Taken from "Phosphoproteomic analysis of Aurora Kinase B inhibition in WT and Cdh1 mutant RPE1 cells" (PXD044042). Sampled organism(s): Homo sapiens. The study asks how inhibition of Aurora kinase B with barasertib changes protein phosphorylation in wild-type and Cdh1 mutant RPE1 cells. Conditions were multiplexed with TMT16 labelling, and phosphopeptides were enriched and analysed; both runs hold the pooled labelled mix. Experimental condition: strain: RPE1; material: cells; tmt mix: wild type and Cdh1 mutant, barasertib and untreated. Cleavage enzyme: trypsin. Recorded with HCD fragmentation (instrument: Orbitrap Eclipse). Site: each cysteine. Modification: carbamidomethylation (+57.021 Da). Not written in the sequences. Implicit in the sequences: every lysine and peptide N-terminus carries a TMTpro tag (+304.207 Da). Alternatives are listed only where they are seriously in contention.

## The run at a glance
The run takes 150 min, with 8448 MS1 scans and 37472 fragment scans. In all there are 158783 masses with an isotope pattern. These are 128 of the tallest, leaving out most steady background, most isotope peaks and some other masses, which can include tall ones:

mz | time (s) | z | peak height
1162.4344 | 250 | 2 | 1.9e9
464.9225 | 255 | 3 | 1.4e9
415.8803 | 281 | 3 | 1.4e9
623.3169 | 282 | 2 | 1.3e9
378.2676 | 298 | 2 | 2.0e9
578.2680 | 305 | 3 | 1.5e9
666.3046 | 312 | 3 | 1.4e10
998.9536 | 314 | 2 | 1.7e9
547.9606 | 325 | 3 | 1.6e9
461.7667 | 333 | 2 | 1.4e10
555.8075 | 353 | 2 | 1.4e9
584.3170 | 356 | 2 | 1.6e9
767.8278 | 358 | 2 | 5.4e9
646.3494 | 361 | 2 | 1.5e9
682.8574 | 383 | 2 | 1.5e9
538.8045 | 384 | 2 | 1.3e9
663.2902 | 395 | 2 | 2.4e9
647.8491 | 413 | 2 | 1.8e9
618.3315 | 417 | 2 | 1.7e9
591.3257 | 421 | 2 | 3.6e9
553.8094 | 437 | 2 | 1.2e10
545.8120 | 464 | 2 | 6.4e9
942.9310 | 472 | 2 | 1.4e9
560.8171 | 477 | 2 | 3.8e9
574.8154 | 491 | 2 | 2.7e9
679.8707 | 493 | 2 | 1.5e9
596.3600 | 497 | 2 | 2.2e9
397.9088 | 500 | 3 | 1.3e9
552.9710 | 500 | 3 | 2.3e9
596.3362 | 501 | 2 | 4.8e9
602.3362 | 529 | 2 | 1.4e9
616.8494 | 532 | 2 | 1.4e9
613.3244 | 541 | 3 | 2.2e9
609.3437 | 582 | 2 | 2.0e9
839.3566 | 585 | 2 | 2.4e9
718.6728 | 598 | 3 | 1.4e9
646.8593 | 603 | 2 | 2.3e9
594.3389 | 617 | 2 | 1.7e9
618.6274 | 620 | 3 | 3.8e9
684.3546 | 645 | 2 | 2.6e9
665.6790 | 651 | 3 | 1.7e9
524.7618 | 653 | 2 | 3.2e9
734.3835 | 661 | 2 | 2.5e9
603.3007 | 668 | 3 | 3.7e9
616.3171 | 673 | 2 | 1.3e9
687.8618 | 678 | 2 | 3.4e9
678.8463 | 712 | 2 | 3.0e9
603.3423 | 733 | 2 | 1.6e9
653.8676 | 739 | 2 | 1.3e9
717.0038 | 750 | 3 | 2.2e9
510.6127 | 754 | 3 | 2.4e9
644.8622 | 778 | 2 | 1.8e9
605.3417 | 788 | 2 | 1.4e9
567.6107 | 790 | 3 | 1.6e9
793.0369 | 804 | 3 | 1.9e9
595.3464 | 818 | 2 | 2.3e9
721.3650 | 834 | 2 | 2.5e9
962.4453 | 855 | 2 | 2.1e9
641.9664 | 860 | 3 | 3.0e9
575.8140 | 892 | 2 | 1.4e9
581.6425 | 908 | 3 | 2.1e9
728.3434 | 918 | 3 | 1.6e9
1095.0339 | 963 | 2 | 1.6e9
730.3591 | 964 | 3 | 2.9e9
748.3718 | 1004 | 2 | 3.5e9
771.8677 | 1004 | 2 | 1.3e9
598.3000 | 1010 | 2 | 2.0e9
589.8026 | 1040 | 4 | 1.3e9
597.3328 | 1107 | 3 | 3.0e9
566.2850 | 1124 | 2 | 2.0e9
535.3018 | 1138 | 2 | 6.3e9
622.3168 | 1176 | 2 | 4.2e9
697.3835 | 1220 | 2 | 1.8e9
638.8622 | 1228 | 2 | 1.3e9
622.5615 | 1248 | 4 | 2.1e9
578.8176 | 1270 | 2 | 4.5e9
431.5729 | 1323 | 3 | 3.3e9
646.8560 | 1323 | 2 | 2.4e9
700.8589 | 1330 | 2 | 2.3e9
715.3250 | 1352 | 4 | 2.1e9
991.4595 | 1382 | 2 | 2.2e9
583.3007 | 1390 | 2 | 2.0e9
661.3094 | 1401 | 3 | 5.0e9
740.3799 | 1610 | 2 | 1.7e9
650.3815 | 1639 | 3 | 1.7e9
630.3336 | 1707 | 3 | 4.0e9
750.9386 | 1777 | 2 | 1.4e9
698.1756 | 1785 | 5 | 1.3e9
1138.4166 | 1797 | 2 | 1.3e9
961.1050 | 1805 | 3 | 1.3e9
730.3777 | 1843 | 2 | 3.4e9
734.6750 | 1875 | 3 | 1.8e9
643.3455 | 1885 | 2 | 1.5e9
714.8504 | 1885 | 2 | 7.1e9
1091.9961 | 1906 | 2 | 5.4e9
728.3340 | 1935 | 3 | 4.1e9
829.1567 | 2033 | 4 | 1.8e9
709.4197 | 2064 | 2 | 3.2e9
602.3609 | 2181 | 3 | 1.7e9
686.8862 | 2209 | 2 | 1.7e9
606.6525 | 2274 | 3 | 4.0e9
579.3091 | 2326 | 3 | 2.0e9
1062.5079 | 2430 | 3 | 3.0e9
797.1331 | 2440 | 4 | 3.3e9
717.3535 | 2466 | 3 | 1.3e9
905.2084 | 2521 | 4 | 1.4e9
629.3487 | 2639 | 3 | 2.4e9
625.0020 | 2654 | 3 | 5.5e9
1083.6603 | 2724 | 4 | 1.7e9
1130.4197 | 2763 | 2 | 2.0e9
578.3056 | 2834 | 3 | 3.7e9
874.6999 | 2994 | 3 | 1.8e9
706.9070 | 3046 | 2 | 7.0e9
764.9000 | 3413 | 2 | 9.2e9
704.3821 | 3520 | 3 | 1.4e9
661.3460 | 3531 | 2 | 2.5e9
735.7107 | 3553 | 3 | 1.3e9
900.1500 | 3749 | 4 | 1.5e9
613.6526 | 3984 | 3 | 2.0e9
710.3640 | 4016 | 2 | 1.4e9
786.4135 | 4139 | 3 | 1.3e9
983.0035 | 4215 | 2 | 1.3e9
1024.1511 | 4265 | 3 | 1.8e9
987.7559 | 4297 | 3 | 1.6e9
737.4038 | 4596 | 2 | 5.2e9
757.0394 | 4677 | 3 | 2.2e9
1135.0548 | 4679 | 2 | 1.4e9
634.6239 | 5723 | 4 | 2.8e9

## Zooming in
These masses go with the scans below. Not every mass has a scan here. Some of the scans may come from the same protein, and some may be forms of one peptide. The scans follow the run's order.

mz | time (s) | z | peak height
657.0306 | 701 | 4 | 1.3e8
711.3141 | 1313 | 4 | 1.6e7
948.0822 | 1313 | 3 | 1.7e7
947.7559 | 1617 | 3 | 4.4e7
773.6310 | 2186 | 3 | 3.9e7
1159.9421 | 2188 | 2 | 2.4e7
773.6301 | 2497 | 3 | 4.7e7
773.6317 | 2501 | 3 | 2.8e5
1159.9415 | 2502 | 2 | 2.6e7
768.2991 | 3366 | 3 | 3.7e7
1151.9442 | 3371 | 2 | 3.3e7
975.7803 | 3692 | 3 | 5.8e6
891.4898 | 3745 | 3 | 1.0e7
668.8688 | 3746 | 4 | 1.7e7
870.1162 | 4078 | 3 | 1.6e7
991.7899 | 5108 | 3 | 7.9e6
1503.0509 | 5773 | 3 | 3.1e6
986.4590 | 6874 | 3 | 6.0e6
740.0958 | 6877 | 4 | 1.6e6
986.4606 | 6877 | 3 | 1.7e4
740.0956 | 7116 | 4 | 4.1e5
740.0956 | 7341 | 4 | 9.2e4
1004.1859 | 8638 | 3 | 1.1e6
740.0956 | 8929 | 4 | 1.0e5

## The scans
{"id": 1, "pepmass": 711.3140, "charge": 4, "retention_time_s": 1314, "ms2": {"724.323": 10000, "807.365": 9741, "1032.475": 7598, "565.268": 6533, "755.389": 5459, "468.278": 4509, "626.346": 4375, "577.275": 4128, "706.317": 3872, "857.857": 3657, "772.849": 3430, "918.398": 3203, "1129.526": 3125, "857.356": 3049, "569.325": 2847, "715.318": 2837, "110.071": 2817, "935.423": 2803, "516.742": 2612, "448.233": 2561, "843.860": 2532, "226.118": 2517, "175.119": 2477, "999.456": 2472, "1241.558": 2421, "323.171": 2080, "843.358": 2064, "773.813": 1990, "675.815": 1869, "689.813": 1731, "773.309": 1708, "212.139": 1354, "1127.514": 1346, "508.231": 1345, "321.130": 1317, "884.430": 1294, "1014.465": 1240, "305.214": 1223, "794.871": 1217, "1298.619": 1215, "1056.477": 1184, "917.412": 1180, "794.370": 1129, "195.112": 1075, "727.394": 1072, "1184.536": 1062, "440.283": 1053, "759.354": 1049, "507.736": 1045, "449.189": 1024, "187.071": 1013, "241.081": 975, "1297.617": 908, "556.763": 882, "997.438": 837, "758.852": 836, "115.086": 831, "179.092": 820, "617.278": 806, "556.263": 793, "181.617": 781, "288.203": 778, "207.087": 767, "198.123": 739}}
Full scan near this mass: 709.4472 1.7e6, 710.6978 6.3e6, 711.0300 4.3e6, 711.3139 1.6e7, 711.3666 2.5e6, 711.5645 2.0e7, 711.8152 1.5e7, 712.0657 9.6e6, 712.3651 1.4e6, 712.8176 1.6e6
Marked peaks:
110.071 H immonium
175.119 y1
187.071 internal GE
195.112 internal PP
198.123 internal PQ-CO
226.118 internal PQ
288.203 y2
305.214 cleaved tag
323.171 internal PPQ
440.283 a1
448.233 y3
468.278 b1
507.736 y8-H2O++
508.231 y8-NH3++
516.742 y8++
556.263 y9-H2O++
556.763 y9-H2O++ M+1
565.268 y9++
569.325 b2
577.275 y4
626.346 b3
689.813 b11++
706.317 y5
724.323 b12-H3PO4++
727.394 a4
755.389 b4
772.849 b13-H3PO4++
773.309 b12++
773.813 b12++ M+1
807.365 y6
857.356 b14++
857.857 b14++ M+1
884.430 b5
917.412 y7-H2O
918.398 y7-NH3
935.423 y7
999.456 b6
1014.465 y8-H2O
1032.475 y8
1056.477 b7
1127.514 b8
1129.526 y9
1184.536 b9
1241.558 b10
1297.617 y11
1298.619 y11 M+1
Possible identities:
1. YTGEEDGAGGHS(ph)PAPPQTEECLR (99%)
Protein: ATP-dependent DNA helicase Q5 (RECQL5, O94762)

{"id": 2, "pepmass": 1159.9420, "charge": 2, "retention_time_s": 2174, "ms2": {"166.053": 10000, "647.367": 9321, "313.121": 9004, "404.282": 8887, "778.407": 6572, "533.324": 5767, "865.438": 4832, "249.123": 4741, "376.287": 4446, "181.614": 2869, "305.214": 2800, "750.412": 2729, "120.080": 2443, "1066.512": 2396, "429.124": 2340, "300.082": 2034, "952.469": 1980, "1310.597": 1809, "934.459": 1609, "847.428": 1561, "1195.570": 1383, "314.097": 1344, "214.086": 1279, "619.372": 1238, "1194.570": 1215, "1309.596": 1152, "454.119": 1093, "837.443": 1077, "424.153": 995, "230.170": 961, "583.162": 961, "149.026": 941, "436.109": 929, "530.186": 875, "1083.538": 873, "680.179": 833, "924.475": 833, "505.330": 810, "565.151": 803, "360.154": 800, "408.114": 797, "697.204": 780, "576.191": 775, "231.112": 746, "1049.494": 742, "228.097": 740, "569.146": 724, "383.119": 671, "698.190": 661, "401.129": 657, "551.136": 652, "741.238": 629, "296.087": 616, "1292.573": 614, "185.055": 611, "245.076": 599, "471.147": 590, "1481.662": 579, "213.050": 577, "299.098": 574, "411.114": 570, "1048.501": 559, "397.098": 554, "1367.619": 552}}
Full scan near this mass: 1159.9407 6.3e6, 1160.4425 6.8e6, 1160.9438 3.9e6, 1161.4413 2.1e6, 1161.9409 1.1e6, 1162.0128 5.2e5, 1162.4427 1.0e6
Marked peaks:
120.080 F immonium
166.053 y1
245.076 internal DE
249.123 y2-CH4SO
305.214 cleaved tag
313.121 y2
376.287 a1
404.282 b1
424.153 y3-H2O
505.330 a2
533.324 b2
619.372 a3
647.367 b3
741.238 y6-H3PO4
750.412 a4
778.407 b4
837.443 a5
847.428 b5-H2O
865.438 b5
924.475 a6
934.459 b6-H2O
952.469 b6
1048.501 b7-H2O
1049.494 b7-NH3
1066.512 b7
1194.570 b8
1195.570 b8 M+1
1292.573 b9-NH3
1309.596 b9
1310.597 b9 M+1
Possible identities:
1. VENMSSNQDGNDS(ph)DEFM(ox) (99%)
Protein: Coiled-coil domain-containing protein 25 (CCDC25, Q86WR0)

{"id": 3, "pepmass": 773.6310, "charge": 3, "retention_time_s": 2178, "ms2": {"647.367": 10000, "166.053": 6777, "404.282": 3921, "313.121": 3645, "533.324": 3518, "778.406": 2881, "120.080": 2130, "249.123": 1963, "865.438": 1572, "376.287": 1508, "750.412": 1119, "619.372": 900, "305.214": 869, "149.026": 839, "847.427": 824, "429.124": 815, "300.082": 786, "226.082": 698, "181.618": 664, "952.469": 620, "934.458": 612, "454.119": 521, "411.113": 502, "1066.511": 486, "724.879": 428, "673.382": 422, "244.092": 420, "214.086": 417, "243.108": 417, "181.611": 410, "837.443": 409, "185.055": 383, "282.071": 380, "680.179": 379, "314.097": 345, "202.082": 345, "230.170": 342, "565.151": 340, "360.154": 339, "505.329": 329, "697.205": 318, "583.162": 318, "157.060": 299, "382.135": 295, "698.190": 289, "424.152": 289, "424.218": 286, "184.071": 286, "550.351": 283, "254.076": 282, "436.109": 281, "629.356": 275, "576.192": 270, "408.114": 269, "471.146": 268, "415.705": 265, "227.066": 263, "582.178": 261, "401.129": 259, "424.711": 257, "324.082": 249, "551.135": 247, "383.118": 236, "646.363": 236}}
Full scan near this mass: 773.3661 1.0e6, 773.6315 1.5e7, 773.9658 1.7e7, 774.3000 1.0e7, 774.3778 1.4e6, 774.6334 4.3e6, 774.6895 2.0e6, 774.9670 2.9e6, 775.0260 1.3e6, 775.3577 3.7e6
Same neutral mass as scan 2, at another charge and at about the same time. Recurring here: that scan's b2, b3, b4, b5, b6, b7, y1 and y2.
Marked peaks:
120.080 F immonium
166.053 y1
184.071 internal SN-H2O
202.082 internal SN
226.082 internal EN-H2O
243.108 internal NQ
244.092 internal EN
249.123 y2-CH4SO
305.214 cleaved tag
313.121 y2
376.287 a1
404.282 b1
424.152 y3-H2O
505.329 a2
533.324 b2
619.372 a3
629.356 b3-H2O
647.367 b3
750.412 a4
778.406 b4
837.443 a5
847.427 b5-H2O
865.438 b5
934.458 b6-H2O
952.469 b6
1066.511 b7
Possible identities:
1. VENMSSNQDGNDS(ph)DEFM(ox) (99%)
Protein: Coiled-coil domain-containing protein 25 (CCDC25, Q86WR0)

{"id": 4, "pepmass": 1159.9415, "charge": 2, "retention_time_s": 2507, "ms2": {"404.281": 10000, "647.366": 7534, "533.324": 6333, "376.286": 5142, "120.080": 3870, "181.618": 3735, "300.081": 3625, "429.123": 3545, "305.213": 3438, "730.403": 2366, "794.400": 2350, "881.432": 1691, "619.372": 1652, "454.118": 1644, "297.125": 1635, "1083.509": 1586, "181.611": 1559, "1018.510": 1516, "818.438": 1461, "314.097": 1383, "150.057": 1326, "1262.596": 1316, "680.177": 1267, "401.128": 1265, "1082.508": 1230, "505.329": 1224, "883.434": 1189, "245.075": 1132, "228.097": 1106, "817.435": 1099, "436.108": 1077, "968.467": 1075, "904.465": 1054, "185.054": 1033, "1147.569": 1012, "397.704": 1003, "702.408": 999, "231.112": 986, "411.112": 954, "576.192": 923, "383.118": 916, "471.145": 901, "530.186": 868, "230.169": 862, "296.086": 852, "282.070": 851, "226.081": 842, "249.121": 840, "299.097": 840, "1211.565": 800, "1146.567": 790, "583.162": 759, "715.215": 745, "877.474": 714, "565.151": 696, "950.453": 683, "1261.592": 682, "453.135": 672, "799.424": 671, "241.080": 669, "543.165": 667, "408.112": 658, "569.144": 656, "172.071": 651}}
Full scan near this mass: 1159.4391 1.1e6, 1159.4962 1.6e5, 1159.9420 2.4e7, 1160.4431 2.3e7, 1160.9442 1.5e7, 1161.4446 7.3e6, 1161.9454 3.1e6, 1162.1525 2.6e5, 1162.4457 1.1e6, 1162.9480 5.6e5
The same precursor as scan 2, but 6 min later. A modification may sit on another residue here, which would move the fragments between the two sites. The peaks in common include scan 2's b1, b2 and b3.
Marked peaks:
120.080 F immonium
150.057 y1
172.071 internal GN
245.075 internal DE
297.125 y2
305.213 cleaved tag
376.286 a1
404.281 b1
505.329 a2
533.324 b2
619.372 a3
647.366 b3
730.403 b4-CH4SO
794.400 b4
817.435 b5-CH4SO
881.432 b5
904.465 b6-CH4SO
950.453 b6-H2O
968.467 b6
1018.510 b7-CH4SO
1082.508 b7
1083.509 b7 M+1
1146.567 b8-CH4SO
1147.569 b8-CH4SO M+1
1261.592 b9-CH4SO
Possible identities:
1. VENM(ox)SSNQDGNDS(ph)DEFM (99%)
Protein: Coiled-coil domain-containing protein 25 (CCDC25, Q86WR0)

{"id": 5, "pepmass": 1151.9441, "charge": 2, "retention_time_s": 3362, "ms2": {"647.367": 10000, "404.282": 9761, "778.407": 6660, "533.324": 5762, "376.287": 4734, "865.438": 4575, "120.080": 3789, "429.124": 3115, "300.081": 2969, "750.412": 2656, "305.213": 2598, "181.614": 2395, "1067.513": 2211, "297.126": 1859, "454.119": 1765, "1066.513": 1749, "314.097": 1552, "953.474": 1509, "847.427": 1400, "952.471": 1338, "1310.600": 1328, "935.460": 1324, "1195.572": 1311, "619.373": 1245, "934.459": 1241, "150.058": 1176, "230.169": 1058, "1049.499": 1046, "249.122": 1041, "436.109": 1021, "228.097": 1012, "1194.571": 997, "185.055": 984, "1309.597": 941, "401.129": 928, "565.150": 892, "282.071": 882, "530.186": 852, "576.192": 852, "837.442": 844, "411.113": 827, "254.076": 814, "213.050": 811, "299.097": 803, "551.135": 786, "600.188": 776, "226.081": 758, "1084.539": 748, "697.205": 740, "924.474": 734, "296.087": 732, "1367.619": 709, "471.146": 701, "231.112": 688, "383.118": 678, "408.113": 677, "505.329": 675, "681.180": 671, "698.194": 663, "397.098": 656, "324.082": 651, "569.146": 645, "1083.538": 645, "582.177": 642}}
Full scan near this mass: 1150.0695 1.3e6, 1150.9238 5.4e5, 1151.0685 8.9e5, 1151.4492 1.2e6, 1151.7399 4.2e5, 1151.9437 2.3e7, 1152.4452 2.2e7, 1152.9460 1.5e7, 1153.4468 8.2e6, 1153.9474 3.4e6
Compared with scan 4, the neutral mass is about 15.99 Da lighter. Recurring here: scan 4's b1, b2, b3, y1 and y2. Shifted by that mass: that scan's b4 to 778.407, b5 to 865.438, b6 to 952.471, b7 to 1066.513.
Marked peaks:
120.080 F immonium
150.058 y1
297.126 y2
305.213 cleaved tag
376.287 a1
404.282 b1
505.329 a2
533.324 b2
619.373 a3
647.367 b3
750.412 a4
778.407 b4
837.442 a5
847.427 b5-H2O
865.438 b5
924.474 a6
934.459 b6-H2O
935.460 b6-H2O M+1
952.471 b6
953.474 b6 M+1
1066.513 b7
1067.513 b7 M+1
1194.571 b8
1195.572 b8 M+1
1309.597 b9
1310.600 b9 M+1
Possible identities:
1. VENMSSNQDGNDS(ph)DEFM (99%)
Protein: Coiled-coil domain-containing protein 25 (CCDC25, Q86WR0)

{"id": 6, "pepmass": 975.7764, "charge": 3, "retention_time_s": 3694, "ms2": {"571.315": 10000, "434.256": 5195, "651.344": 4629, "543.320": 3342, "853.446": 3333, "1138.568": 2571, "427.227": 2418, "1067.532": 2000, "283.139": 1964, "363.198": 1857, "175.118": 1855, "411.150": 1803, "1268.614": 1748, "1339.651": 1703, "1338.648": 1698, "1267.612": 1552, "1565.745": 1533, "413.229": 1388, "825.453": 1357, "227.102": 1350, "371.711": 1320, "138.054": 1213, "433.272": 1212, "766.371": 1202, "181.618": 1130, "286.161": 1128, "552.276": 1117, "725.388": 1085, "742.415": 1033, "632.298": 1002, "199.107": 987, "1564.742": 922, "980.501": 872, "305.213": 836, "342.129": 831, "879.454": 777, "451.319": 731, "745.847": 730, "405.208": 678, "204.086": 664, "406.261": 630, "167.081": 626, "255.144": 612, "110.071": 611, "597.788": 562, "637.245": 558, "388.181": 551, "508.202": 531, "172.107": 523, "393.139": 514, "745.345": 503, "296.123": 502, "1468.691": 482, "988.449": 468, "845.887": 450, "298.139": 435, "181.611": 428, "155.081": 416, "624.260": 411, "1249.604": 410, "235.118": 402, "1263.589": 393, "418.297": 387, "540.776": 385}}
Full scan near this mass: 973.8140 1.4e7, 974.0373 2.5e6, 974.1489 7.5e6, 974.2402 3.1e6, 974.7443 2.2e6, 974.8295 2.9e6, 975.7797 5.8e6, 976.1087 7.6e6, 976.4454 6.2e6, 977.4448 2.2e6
Marked peaks:
110.071 H immonium
155.081 internal PG
175.118 y1
199.107 internal PE-CO
227.102 internal PE
235.118 internal HP
283.139 internal PGQ
286.161 b2++
298.139 internal PEA
305.213 cleaved tag
342.129 internal PED
363.198 b4++
388.181 y3-NH3
405.208 y3
406.261 a1
427.227 b5++
434.256 b1
543.320 a2
552.276 y4
571.315 b2
597.788 b8++
624.260 internal PGQPED
632.298 b9-H3PO4++
651.344 y5
725.388 b4
745.345 b11-H3PO4++
745.847 b11-H3PO4++ M+1
766.371 y6
825.453 a5
853.446 b5
879.454 y7
980.501 y8
1067.532 y9
1138.568 y10
1249.604 y11-H2O
1263.589 b9-H3PO4
1267.612 y11
1268.614 y11 M+1
1338.648 y12
1339.651 y12 M+1
1564.742 y14
1565.745 y14 M+1
Possible identities:
1. EHPGQPEDS(ph)PEAEASTLDVFTER (99%)
Protein: Phosphofurin acidic cluster sorting protein 2 (PACS2, Q86VP3)

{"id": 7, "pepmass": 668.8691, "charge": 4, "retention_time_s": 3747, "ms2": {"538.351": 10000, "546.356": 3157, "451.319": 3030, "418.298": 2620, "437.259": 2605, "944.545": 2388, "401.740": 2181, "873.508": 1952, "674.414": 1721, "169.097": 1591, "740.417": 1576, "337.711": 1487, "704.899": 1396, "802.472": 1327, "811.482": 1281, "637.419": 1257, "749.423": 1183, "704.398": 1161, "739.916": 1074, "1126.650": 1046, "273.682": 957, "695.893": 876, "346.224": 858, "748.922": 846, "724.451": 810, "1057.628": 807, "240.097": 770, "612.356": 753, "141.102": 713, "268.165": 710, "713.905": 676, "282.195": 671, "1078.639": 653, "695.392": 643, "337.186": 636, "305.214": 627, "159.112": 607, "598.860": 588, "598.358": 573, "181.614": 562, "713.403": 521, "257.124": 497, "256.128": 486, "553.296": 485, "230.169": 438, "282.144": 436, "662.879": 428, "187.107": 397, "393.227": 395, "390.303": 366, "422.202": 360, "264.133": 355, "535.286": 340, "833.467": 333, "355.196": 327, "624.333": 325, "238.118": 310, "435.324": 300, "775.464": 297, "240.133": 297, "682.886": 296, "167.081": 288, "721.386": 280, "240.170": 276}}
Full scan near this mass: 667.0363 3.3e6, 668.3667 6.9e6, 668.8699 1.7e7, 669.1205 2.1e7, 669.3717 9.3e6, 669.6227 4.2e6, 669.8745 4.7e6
Marked peaks:
141.102 internal AP-CO
159.112 internal VS-CO
169.097 internal AP
187.107 internal VS
240.133 internal APA
257.124 internal QQ
268.165 internal PAV
305.214 cleaved tag
355.196 internal PAVS
390.303 a1
418.298 b1
451.319 y1
538.351 y2
546.356 b2
637.419 y3
674.414 b3
724.451 y4
802.472 b4
811.482 y5
873.508 b5
944.545 b6
1057.628 b7
1078.639 y8
1126.650 b8-H3PO4
Possible identities:
1. LQQQAALS(ph)PTTAPAVSSVSK (98%)
Protein: Transcriptional repressor p66-beta (GATAD2B, Q8WXI9)

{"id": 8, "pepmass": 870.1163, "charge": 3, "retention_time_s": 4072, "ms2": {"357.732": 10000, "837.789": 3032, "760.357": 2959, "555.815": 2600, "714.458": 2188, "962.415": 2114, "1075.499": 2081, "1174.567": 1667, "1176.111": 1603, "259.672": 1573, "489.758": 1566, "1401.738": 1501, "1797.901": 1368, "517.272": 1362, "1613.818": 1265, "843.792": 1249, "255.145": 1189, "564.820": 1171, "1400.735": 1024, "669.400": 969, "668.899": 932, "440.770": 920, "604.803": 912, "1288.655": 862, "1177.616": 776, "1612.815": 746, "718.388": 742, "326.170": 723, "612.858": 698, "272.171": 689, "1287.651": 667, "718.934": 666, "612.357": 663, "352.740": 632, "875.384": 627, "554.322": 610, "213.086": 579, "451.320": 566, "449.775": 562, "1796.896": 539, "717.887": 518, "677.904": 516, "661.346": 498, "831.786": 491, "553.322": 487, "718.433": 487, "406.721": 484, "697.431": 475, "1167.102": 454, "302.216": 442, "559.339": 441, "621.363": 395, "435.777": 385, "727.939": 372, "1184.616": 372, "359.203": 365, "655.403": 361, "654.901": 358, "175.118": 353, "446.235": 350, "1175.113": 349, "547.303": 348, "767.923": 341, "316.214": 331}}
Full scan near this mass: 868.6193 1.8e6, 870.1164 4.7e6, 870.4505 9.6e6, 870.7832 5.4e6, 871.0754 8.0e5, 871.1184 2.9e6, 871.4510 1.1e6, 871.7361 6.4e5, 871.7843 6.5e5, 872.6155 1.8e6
Marked peaks:
175.118 y1
213.086 internal PD
255.145 y2-NH3
259.672 b2++
272.171 y2
316.214 b3++
326.170 internal PDI
357.732 b4-H3PO4++
359.203 y3
406.721 b4++
446.235 y4
449.775 b6-H3PO4++
489.758 b6-H2O++
517.272 y5
555.815 b8-H3PO4++
604.803 b8++
612.357 b9-H3PO4++
612.858 b9-H3PO4++ M+1
661.346 b9++
668.899 b10-H3PO4++
669.400 b10-H3PO4++ M+1
714.458 b4-H3PO4
717.887 b10++
718.388 b10++ M+1
718.433 b11-H3PO4++
718.934 b11-H3PO4++ M+1
760.357 y7
875.384 y8
962.415 y9
1075.499 y10
1174.567 y11
1287.651 y12
1288.655 y12 M+1
1400.735 y13
1401.738 y13 M+1
1612.815 y15
1613.818 y15 M+1
1796.896 y17
Possible identities:
1. GRLT(ph)PSPDIIVLSDNEASSPR (99%)
Protein: Transcriptional repressor p66-beta (GATAD2B, Q8WXI9)

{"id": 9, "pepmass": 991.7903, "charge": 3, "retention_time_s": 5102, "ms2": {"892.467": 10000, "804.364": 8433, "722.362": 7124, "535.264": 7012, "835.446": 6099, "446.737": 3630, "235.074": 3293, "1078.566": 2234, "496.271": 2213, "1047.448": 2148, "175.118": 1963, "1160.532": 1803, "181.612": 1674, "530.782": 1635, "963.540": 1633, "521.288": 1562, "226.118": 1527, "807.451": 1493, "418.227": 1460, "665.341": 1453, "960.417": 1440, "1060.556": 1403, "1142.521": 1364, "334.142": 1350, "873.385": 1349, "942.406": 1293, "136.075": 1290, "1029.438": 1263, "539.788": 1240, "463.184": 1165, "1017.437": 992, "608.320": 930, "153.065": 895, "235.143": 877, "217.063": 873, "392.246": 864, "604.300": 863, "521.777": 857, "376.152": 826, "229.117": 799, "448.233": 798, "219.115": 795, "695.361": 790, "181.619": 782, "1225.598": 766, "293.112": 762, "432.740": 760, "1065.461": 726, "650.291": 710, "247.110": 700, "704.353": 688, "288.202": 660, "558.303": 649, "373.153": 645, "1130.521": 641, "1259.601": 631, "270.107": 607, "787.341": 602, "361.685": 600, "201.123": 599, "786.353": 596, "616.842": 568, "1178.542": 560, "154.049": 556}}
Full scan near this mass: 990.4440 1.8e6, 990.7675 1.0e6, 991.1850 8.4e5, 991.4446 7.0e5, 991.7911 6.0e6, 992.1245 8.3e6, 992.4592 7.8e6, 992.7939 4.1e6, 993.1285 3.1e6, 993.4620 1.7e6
Marked peaks:
136.075 Y immonium
175.118 y1
201.123 internal LS
217.063 internal SM(ox)-H2O
219.115 internal M(ox)V-CO
229.117 internal VE
235.074 internal SM(ox)
247.110 internal M(ox)V
270.107 internal PGD
288.202 y2
293.112 internal EY
334.142 internal VSM(ox)
376.152 internal M(ox)VE
392.246 b1
448.233 y3
463.184 internal SM(ox)VE
521.288 b2
535.264 y4
608.320 b3
650.291 y5
665.341 b4
704.353 b5-H2O
722.362 b5
786.353 y7-H2O
787.341 y7-NH3
804.364 y7
807.451 a6
835.446 b6
873.385 y8-H3PO4
892.467 b7
960.417 y9-H3PO4
1047.448 y10-H3PO4
1060.556 b9-H2O
1078.566 b9
1160.532 y11-H3PO4
1225.598 b10
1259.601 y12-H3PO4
Possible identities:
1. SESGGLGVSM(ox)VEYVLSSS(ph)PGDSCLR (95%)
Protein: Pumilio homolog 1 (PUM1, Q14671)

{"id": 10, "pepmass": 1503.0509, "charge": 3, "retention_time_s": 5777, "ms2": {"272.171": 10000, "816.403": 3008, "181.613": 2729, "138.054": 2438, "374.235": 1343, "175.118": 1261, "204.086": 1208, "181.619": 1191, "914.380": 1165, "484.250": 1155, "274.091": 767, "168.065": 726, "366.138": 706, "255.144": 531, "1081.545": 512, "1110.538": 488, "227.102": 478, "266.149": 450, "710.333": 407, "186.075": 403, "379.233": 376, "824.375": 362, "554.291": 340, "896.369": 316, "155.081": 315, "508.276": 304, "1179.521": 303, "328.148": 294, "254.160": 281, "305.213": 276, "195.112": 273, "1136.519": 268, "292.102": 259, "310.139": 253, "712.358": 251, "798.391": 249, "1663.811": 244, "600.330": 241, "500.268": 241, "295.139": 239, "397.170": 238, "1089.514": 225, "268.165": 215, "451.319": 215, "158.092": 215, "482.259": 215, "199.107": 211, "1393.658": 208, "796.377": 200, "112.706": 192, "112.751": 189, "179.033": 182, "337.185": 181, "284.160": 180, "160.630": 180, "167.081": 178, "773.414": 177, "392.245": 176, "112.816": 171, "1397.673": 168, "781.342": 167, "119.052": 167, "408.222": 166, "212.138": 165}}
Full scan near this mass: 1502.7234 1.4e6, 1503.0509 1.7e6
Marked peaks:
155.081 internal PG
158.092 y1-NH3
175.118 y1
195.112 internal PP
199.107 internal PE-CO
227.102 internal PE
254.160 y2-H2O
255.144 y2-NH3
266.149 internal PPA
268.165 internal LPG
272.171 y2
284.160 internal PVS
305.213 cleaved tag
310.139 internal DPP
328.148 internal PET
337.185 internal APPA
379.233 internal PPAL
484.250 y4
508.276 internal PPALE
554.291 internal PGISAQ
600.330 b3-H3PO4
712.358 y6
781.342 b4-H2O
816.403 b5-H3PO4
896.369 b5-H2O
914.380 b5
1081.545 b8-H3PO4
1110.538 y10
1179.521 b8
1663.811 y16
Possible identities:
1. S(ph)PETDPPAPPALESDNPSQPETSLPGISAQPVSDLDPDPR at M+2 (60%)
Protein: Coiled-coil and C2 domain-containing protein 1B (CC2D1B, Q5T0F9), if the peptide is right

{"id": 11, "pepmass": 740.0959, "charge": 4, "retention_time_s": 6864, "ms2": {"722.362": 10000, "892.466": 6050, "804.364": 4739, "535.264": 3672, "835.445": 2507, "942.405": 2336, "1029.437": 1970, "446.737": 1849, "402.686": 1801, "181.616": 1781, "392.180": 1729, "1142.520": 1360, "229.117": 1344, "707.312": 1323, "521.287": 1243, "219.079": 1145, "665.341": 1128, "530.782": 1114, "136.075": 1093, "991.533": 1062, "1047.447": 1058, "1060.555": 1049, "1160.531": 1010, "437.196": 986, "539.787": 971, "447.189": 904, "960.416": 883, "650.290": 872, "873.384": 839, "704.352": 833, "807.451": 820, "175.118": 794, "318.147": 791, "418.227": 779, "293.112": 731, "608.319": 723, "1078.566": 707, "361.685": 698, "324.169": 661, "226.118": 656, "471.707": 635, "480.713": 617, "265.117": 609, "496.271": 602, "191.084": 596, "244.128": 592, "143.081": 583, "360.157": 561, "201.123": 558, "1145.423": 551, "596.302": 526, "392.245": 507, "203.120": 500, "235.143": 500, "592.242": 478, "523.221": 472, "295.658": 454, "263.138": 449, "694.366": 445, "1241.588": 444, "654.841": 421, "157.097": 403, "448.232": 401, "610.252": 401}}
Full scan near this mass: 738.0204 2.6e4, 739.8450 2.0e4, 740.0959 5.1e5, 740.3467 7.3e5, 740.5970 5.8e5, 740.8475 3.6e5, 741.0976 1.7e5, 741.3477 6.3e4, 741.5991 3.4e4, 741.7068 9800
Against scan 9, the neutral mass is about 15.99 Da lighter. The peaks in common include that scan's b6, b7, b9, y1, y3, y4, y5 and y7.
Marked peaks:
136.075 Y immonium
157.097 internal GV
175.118 y1
191.084 internal SM-CO
201.123 internal LS
219.079 internal SM
226.118 internal GVS-H2O
229.117 internal VE
235.143 internal YV-CO
244.128 internal GVS
263.138 internal YV
265.117 internal EY-CO
293.112 internal EY
318.147 internal VSM
360.157 internal MVE
392.180 internal VEY
392.245 b1
402.686 y7++
437.196 y8-H3PO4++
447.189 internal SMVE
448.232 y3
480.713 y9-H3PO4++
521.287 b2
523.221 internal MVEY
535.264 y4
608.319 b3
650.290 y5
665.341 b4
694.366 a5
704.352 b5-H2O
707.312 y6
722.362 b5
804.364 y7
807.451 a6
835.445 b6
873.384 y8-H3PO4
892.466 b7
960.416 y9-H3PO4
991.533 b8
1047.447 y10-H3PO4
1060.555 b9-H2O
1078.566 b9
1145.423 y10
1160.531 y11-H3PO4
Possible identities:
1. SESGGLGVSMVEYVLSSS(ph)PGDSCLR (99%)
Protein: Pumilio homolog 1 (PUM1, Q14671)

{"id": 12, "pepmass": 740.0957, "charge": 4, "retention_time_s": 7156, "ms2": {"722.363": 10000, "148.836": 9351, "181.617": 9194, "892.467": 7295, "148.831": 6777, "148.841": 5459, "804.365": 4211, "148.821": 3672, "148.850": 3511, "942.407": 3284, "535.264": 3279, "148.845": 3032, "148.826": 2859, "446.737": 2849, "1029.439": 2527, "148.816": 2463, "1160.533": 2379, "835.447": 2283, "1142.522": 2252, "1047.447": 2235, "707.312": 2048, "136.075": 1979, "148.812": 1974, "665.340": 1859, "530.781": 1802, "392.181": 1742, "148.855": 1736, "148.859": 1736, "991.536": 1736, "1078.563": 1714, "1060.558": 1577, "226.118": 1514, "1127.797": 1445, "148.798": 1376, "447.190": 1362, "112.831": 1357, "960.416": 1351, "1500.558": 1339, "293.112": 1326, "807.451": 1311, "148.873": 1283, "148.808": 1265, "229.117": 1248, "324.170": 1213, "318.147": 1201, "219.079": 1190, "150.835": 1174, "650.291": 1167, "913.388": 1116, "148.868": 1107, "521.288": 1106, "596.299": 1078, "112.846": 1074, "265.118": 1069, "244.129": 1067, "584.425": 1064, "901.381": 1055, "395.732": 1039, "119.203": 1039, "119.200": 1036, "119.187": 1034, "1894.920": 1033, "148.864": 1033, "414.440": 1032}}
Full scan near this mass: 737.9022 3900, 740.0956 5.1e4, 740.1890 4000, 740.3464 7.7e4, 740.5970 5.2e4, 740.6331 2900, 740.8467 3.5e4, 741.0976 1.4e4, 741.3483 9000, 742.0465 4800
The same precursor as scan 11, but 5 min later. Shared peaks include scan 11's b6, b7, b8, b9, y4, y5, y6 and y7.
Marked peaks:
136.075 Y immonium
226.118 internal GVS-H2O
244.129 internal GVS
318.147 internal VSM
392.181 internal VEY
447.190 internal SMVE
521.288 b2
535.264 y4
650.291 y5
665.340 b4
707.312 y6
722.363 b5
804.365 y7
807.451 a6
835.447 b6
892.467 b7
960.416 y9-H3PO4
991.536 b8
1047.447 y10-H3PO4
1060.558 b9-H2O
1078.563 b9
1160.533 y11-H3PO4
Possible identities:
1. SESGGLGVSMVEYVLSSS(ph)PGDSCLR (75%)
2. SESGGLGVSMVEYVLSS(ph)SPGDSCLR (20%)
The fragments leave the site open.
Protein: Pumilio homolog 1 (PUM1, Q14671)

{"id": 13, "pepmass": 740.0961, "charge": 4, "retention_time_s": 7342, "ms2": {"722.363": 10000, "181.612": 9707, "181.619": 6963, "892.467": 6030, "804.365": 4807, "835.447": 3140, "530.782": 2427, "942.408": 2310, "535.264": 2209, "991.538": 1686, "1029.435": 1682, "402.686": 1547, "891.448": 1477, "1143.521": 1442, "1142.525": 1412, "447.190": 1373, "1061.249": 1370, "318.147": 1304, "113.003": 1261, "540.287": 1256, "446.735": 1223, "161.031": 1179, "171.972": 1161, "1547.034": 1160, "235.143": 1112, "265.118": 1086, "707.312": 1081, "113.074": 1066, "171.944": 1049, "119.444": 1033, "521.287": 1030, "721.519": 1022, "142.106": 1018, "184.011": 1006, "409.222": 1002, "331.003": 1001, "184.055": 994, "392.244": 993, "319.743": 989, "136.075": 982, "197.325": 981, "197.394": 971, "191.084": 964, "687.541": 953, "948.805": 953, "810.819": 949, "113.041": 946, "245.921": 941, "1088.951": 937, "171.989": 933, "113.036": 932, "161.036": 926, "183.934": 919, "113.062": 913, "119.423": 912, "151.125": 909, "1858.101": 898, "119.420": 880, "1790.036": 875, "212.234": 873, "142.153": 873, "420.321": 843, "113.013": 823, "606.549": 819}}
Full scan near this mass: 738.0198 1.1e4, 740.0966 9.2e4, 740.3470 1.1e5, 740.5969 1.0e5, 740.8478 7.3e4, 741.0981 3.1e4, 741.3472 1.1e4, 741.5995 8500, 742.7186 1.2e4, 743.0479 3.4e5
Marked peaks:
136.075 Y immonium
392.244 b1
402.686 y7++
521.287 b2
535.264 y4
707.312 y6
722.363 b5
804.365 y7
835.447 b6
892.467 b7
991.538 b8
Possible identities:
1. SESGGLGVS(ph)MVEYVLSSSPGDSCLR (35%)
2. SESGGLGVSMVEYVLSSS(ph)PGDSCLR (20%)
3. SESGGLGVSMVEY(ph)VLSSSPGDSCLR (15%)
4. SESGGLGVSMVEYVLS(ph)SSPGDSCLR (10%)
The fragments leave the site open.
Protein: Pumilio homolog 1 (PUM1, Q14671), if the peptide is right

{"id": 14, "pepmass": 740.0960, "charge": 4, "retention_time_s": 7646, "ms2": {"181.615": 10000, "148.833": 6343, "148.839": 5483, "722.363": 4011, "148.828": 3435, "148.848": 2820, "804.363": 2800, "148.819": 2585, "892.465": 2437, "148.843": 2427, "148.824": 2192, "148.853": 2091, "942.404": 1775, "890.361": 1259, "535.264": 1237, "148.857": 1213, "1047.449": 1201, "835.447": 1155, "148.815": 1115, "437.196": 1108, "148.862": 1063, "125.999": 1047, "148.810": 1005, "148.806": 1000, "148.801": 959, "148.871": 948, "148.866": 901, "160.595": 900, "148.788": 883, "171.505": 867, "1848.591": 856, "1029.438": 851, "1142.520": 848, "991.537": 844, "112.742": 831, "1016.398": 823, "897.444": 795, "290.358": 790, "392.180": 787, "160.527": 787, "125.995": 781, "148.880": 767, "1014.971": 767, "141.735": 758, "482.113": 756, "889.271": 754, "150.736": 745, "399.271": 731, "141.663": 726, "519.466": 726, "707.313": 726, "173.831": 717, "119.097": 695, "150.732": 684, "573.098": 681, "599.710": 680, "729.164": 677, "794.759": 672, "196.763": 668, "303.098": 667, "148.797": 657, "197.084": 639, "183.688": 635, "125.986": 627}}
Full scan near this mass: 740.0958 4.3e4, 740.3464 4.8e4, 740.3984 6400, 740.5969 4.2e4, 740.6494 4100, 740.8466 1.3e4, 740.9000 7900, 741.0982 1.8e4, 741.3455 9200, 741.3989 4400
Same precursor as scan 11, but 13 min later. The peaks in common include scan 11's b5, b6, b7, b8, y4, y6 and y7.
Marked peaks:
437.196 y8-H3PO4++
535.264 y4
707.313 y6
722.363 b5
804.363 y7
835.447 b6
892.465 b7
991.537 b8
1047.449 y10-H3PO4
Possible identities:
1. SESGGLGVSMVEYVLSSS(ph)PGDSCLR (85%)
Protein: Pumilio homolog 1 (PUM1, Q14671)

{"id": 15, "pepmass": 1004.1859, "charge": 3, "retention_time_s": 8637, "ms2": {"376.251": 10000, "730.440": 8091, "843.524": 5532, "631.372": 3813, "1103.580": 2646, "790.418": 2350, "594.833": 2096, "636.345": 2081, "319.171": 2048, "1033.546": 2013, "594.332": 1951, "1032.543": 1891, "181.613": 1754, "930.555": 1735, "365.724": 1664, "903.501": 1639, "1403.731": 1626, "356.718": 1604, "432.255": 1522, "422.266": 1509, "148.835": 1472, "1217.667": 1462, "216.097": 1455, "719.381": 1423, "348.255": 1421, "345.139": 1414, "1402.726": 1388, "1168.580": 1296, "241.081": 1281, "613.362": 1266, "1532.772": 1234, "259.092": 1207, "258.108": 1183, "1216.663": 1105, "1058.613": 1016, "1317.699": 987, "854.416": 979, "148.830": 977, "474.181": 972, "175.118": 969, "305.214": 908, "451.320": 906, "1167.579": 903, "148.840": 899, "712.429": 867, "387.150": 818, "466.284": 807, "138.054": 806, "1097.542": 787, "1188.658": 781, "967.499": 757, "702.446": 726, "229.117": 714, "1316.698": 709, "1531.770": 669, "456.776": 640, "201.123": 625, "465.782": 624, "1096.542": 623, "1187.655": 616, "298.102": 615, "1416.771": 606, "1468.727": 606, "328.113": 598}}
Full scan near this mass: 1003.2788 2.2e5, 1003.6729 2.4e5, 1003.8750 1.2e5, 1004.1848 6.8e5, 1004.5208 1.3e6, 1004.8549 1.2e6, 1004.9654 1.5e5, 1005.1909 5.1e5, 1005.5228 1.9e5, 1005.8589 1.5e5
Marked peaks:
175.118 y1
201.123 internal TV
216.097 internal SQ
229.117 internal EV
241.081 internal EE-H2O
258.108 internal QE
259.092 internal EE
305.214 cleaved tag
319.171 y3
345.139 internal SQE
348.255 a1
376.251 b1
387.150 internal QEE
432.255 y4
474.181 internal SQEE
613.362 b4-H2O
631.372 b4
636.345 y6
702.446 a5
712.429 b5-H2O
719.381 y7-CH4SO
730.440 b5
790.418 y8-CH4SO
843.524 b6
854.416 y8
903.501 y9-CH4SO
930.555 b7
967.499 y9
1032.543 y10-CH4SO
1033.546 y10-CH4SO M+1
1058.613 b8
1096.542 y10
1097.542 y10 M+1
1103.580 y11-CH4SO
1167.579 y11
1168.580 y11 M+1
1187.655 b9
1188.658 b9 M+1
1216.663 y12-CH4SO
1217.667 y12-CH4SO M+1
1316.698 b10
1317.699 b10 M+1
1402.726 y14-CH4SO
1403.731 y14-CH4SO M+1
1531.770 y15-CH4SO
1532.772 y15-CH4SO M+1
Possible identities:
1. APGTVLSQEEVEGELAELAM(ox)GFLGSR (99%)
Protein: Protein phosphatase 1F (PPM1F, P49593)

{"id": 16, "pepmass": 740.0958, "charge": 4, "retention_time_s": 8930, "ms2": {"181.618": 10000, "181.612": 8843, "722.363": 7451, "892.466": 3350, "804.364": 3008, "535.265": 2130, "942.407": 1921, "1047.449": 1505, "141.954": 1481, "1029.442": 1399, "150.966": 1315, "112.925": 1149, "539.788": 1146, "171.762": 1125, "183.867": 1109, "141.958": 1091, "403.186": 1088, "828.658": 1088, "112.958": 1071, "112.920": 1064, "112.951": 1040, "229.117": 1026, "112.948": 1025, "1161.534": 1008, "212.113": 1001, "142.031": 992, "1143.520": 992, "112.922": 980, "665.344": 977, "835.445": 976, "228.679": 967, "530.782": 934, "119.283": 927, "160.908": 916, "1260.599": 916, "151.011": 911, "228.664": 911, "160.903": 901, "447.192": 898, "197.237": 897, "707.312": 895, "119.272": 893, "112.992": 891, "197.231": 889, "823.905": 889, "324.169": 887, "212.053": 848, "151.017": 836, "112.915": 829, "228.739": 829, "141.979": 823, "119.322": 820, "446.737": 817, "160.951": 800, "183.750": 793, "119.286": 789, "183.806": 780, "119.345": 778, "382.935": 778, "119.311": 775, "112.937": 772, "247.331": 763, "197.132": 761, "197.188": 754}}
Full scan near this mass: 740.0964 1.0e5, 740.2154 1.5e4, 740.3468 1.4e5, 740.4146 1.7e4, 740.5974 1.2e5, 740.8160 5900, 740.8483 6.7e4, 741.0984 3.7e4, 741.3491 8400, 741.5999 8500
Same precursor as scan 11, but 34 min later. Recurring here: scan 11's b4, b5, b6, b7, y4, y6 and y7.
Marked peaks:
447.192 internal SMVE
535.265 y4
665.344 b4
707.312 y6
722.363 b5
804.364 y7
835.445 b6
892.466 b7
1047.449 y10-H3PO4
Possible identities:
1. SESGGLGVSMVEYVLSSS(ph)PGDSCLR (60%)
2. SESGGLGVSMVEYVLSS(ph)SPGDSCLR (15%)
3. SESGGLGVSMVEYVLS(ph)SSPGDSCLR (10%)
The fragments leave the site open.
Protein: Pumilio homolog 1 (PUM1, Q14671)

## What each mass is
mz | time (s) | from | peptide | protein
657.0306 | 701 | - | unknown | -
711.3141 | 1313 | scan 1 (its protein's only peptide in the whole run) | YTGEEDGAGGHS(ph)PAPPQTEECLR | RECQL5 (rests on one peptide)
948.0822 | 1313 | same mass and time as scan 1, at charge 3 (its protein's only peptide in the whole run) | YTGEEDGAGGHS(ph)PAPPQTEECLR | RECQL5 (rests on one peptide)
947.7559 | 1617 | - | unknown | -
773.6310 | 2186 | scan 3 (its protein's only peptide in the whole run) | VENMSSNQDGNDS(ph)DEFM(ox) | CCDC25 (rests on one peptide)
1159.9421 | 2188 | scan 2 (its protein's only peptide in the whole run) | VENMSSNQDGNDS(ph)DEFM(ox) | CCDC25 (rests on one peptide)
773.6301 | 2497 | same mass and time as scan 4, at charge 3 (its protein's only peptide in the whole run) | VENM(ox)SSNQDGNDS(ph)DEFM | CCDC25 (rests on one peptide)
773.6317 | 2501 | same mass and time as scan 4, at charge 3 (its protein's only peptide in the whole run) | VENM(ox)SSNQDGNDS(ph)DEFM | CCDC25 (rests on one peptide)
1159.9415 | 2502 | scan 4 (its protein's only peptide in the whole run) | VENM(ox)SSNQDGNDS(ph)DEFM | CCDC25 (rests on one peptide)
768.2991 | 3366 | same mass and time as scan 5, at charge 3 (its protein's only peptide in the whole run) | VENMSSNQDGNDS(ph)DEFM | CCDC25 (rests on one peptide)
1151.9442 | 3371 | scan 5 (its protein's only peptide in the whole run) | VENMSSNQDGNDS(ph)DEFM | CCDC25 (rests on one peptide)
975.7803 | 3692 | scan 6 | EHPGQPEDS(ph)PEAEASTLDVFTER | PACS2
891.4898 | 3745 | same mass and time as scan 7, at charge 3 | LQQQAALS(ph)PTTAPAVSSVSK | GATAD2B
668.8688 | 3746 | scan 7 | LQQQAALS(ph)PTTAPAVSSVSK | GATAD2B
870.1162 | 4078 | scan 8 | GRLT(ph)PSPDIIVLSDNEASSPR | GATAD2B
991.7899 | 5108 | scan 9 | SESGGLGVSM(ox)VEYVLSSS(ph)PGDSCLR | PUM1
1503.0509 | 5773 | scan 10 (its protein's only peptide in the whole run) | S(ph)PETDPPAPPALESDNPSQPETSLPGISAQPVSDLDPDPR at M+2 (uncertain) | CC2D1B, if the peptide is right (rests on one peptide)
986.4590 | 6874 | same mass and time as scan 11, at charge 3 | SESGGLGVSMVEYVLSSS(ph)PGDSCLR | PUM1
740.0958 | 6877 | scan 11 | SESGGLGVSMVEYVLSSS(ph)PGDSCLR | PUM1
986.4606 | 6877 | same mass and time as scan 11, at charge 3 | SESGGLGVSMVEYVLSSS(ph)PGDSCLR | PUM1
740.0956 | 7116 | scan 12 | SESGGLGVSMVEYVLSSS(ph)PGDSCLR (site uncertain) | PUM1
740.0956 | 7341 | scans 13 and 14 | SESGGLGVSMVEYVLSSS(ph)PGDSCLR | PUM1
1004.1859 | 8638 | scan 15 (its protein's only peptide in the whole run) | APGTVLSQEEVEGELAELAM(ox)GFLGSR | PPM1F (rests on one peptide)
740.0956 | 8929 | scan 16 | SESGGLGVSMVEYVLSSS(ph)PGDSCLR (site uncertain) | PUM1

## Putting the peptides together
- Scans 7 and 8: 2 peptides of Transcriptional repressor p66-beta (GATAD2B, Q8WXI9). These scans cover residues 117-137 and 479-498 of its 593 residues.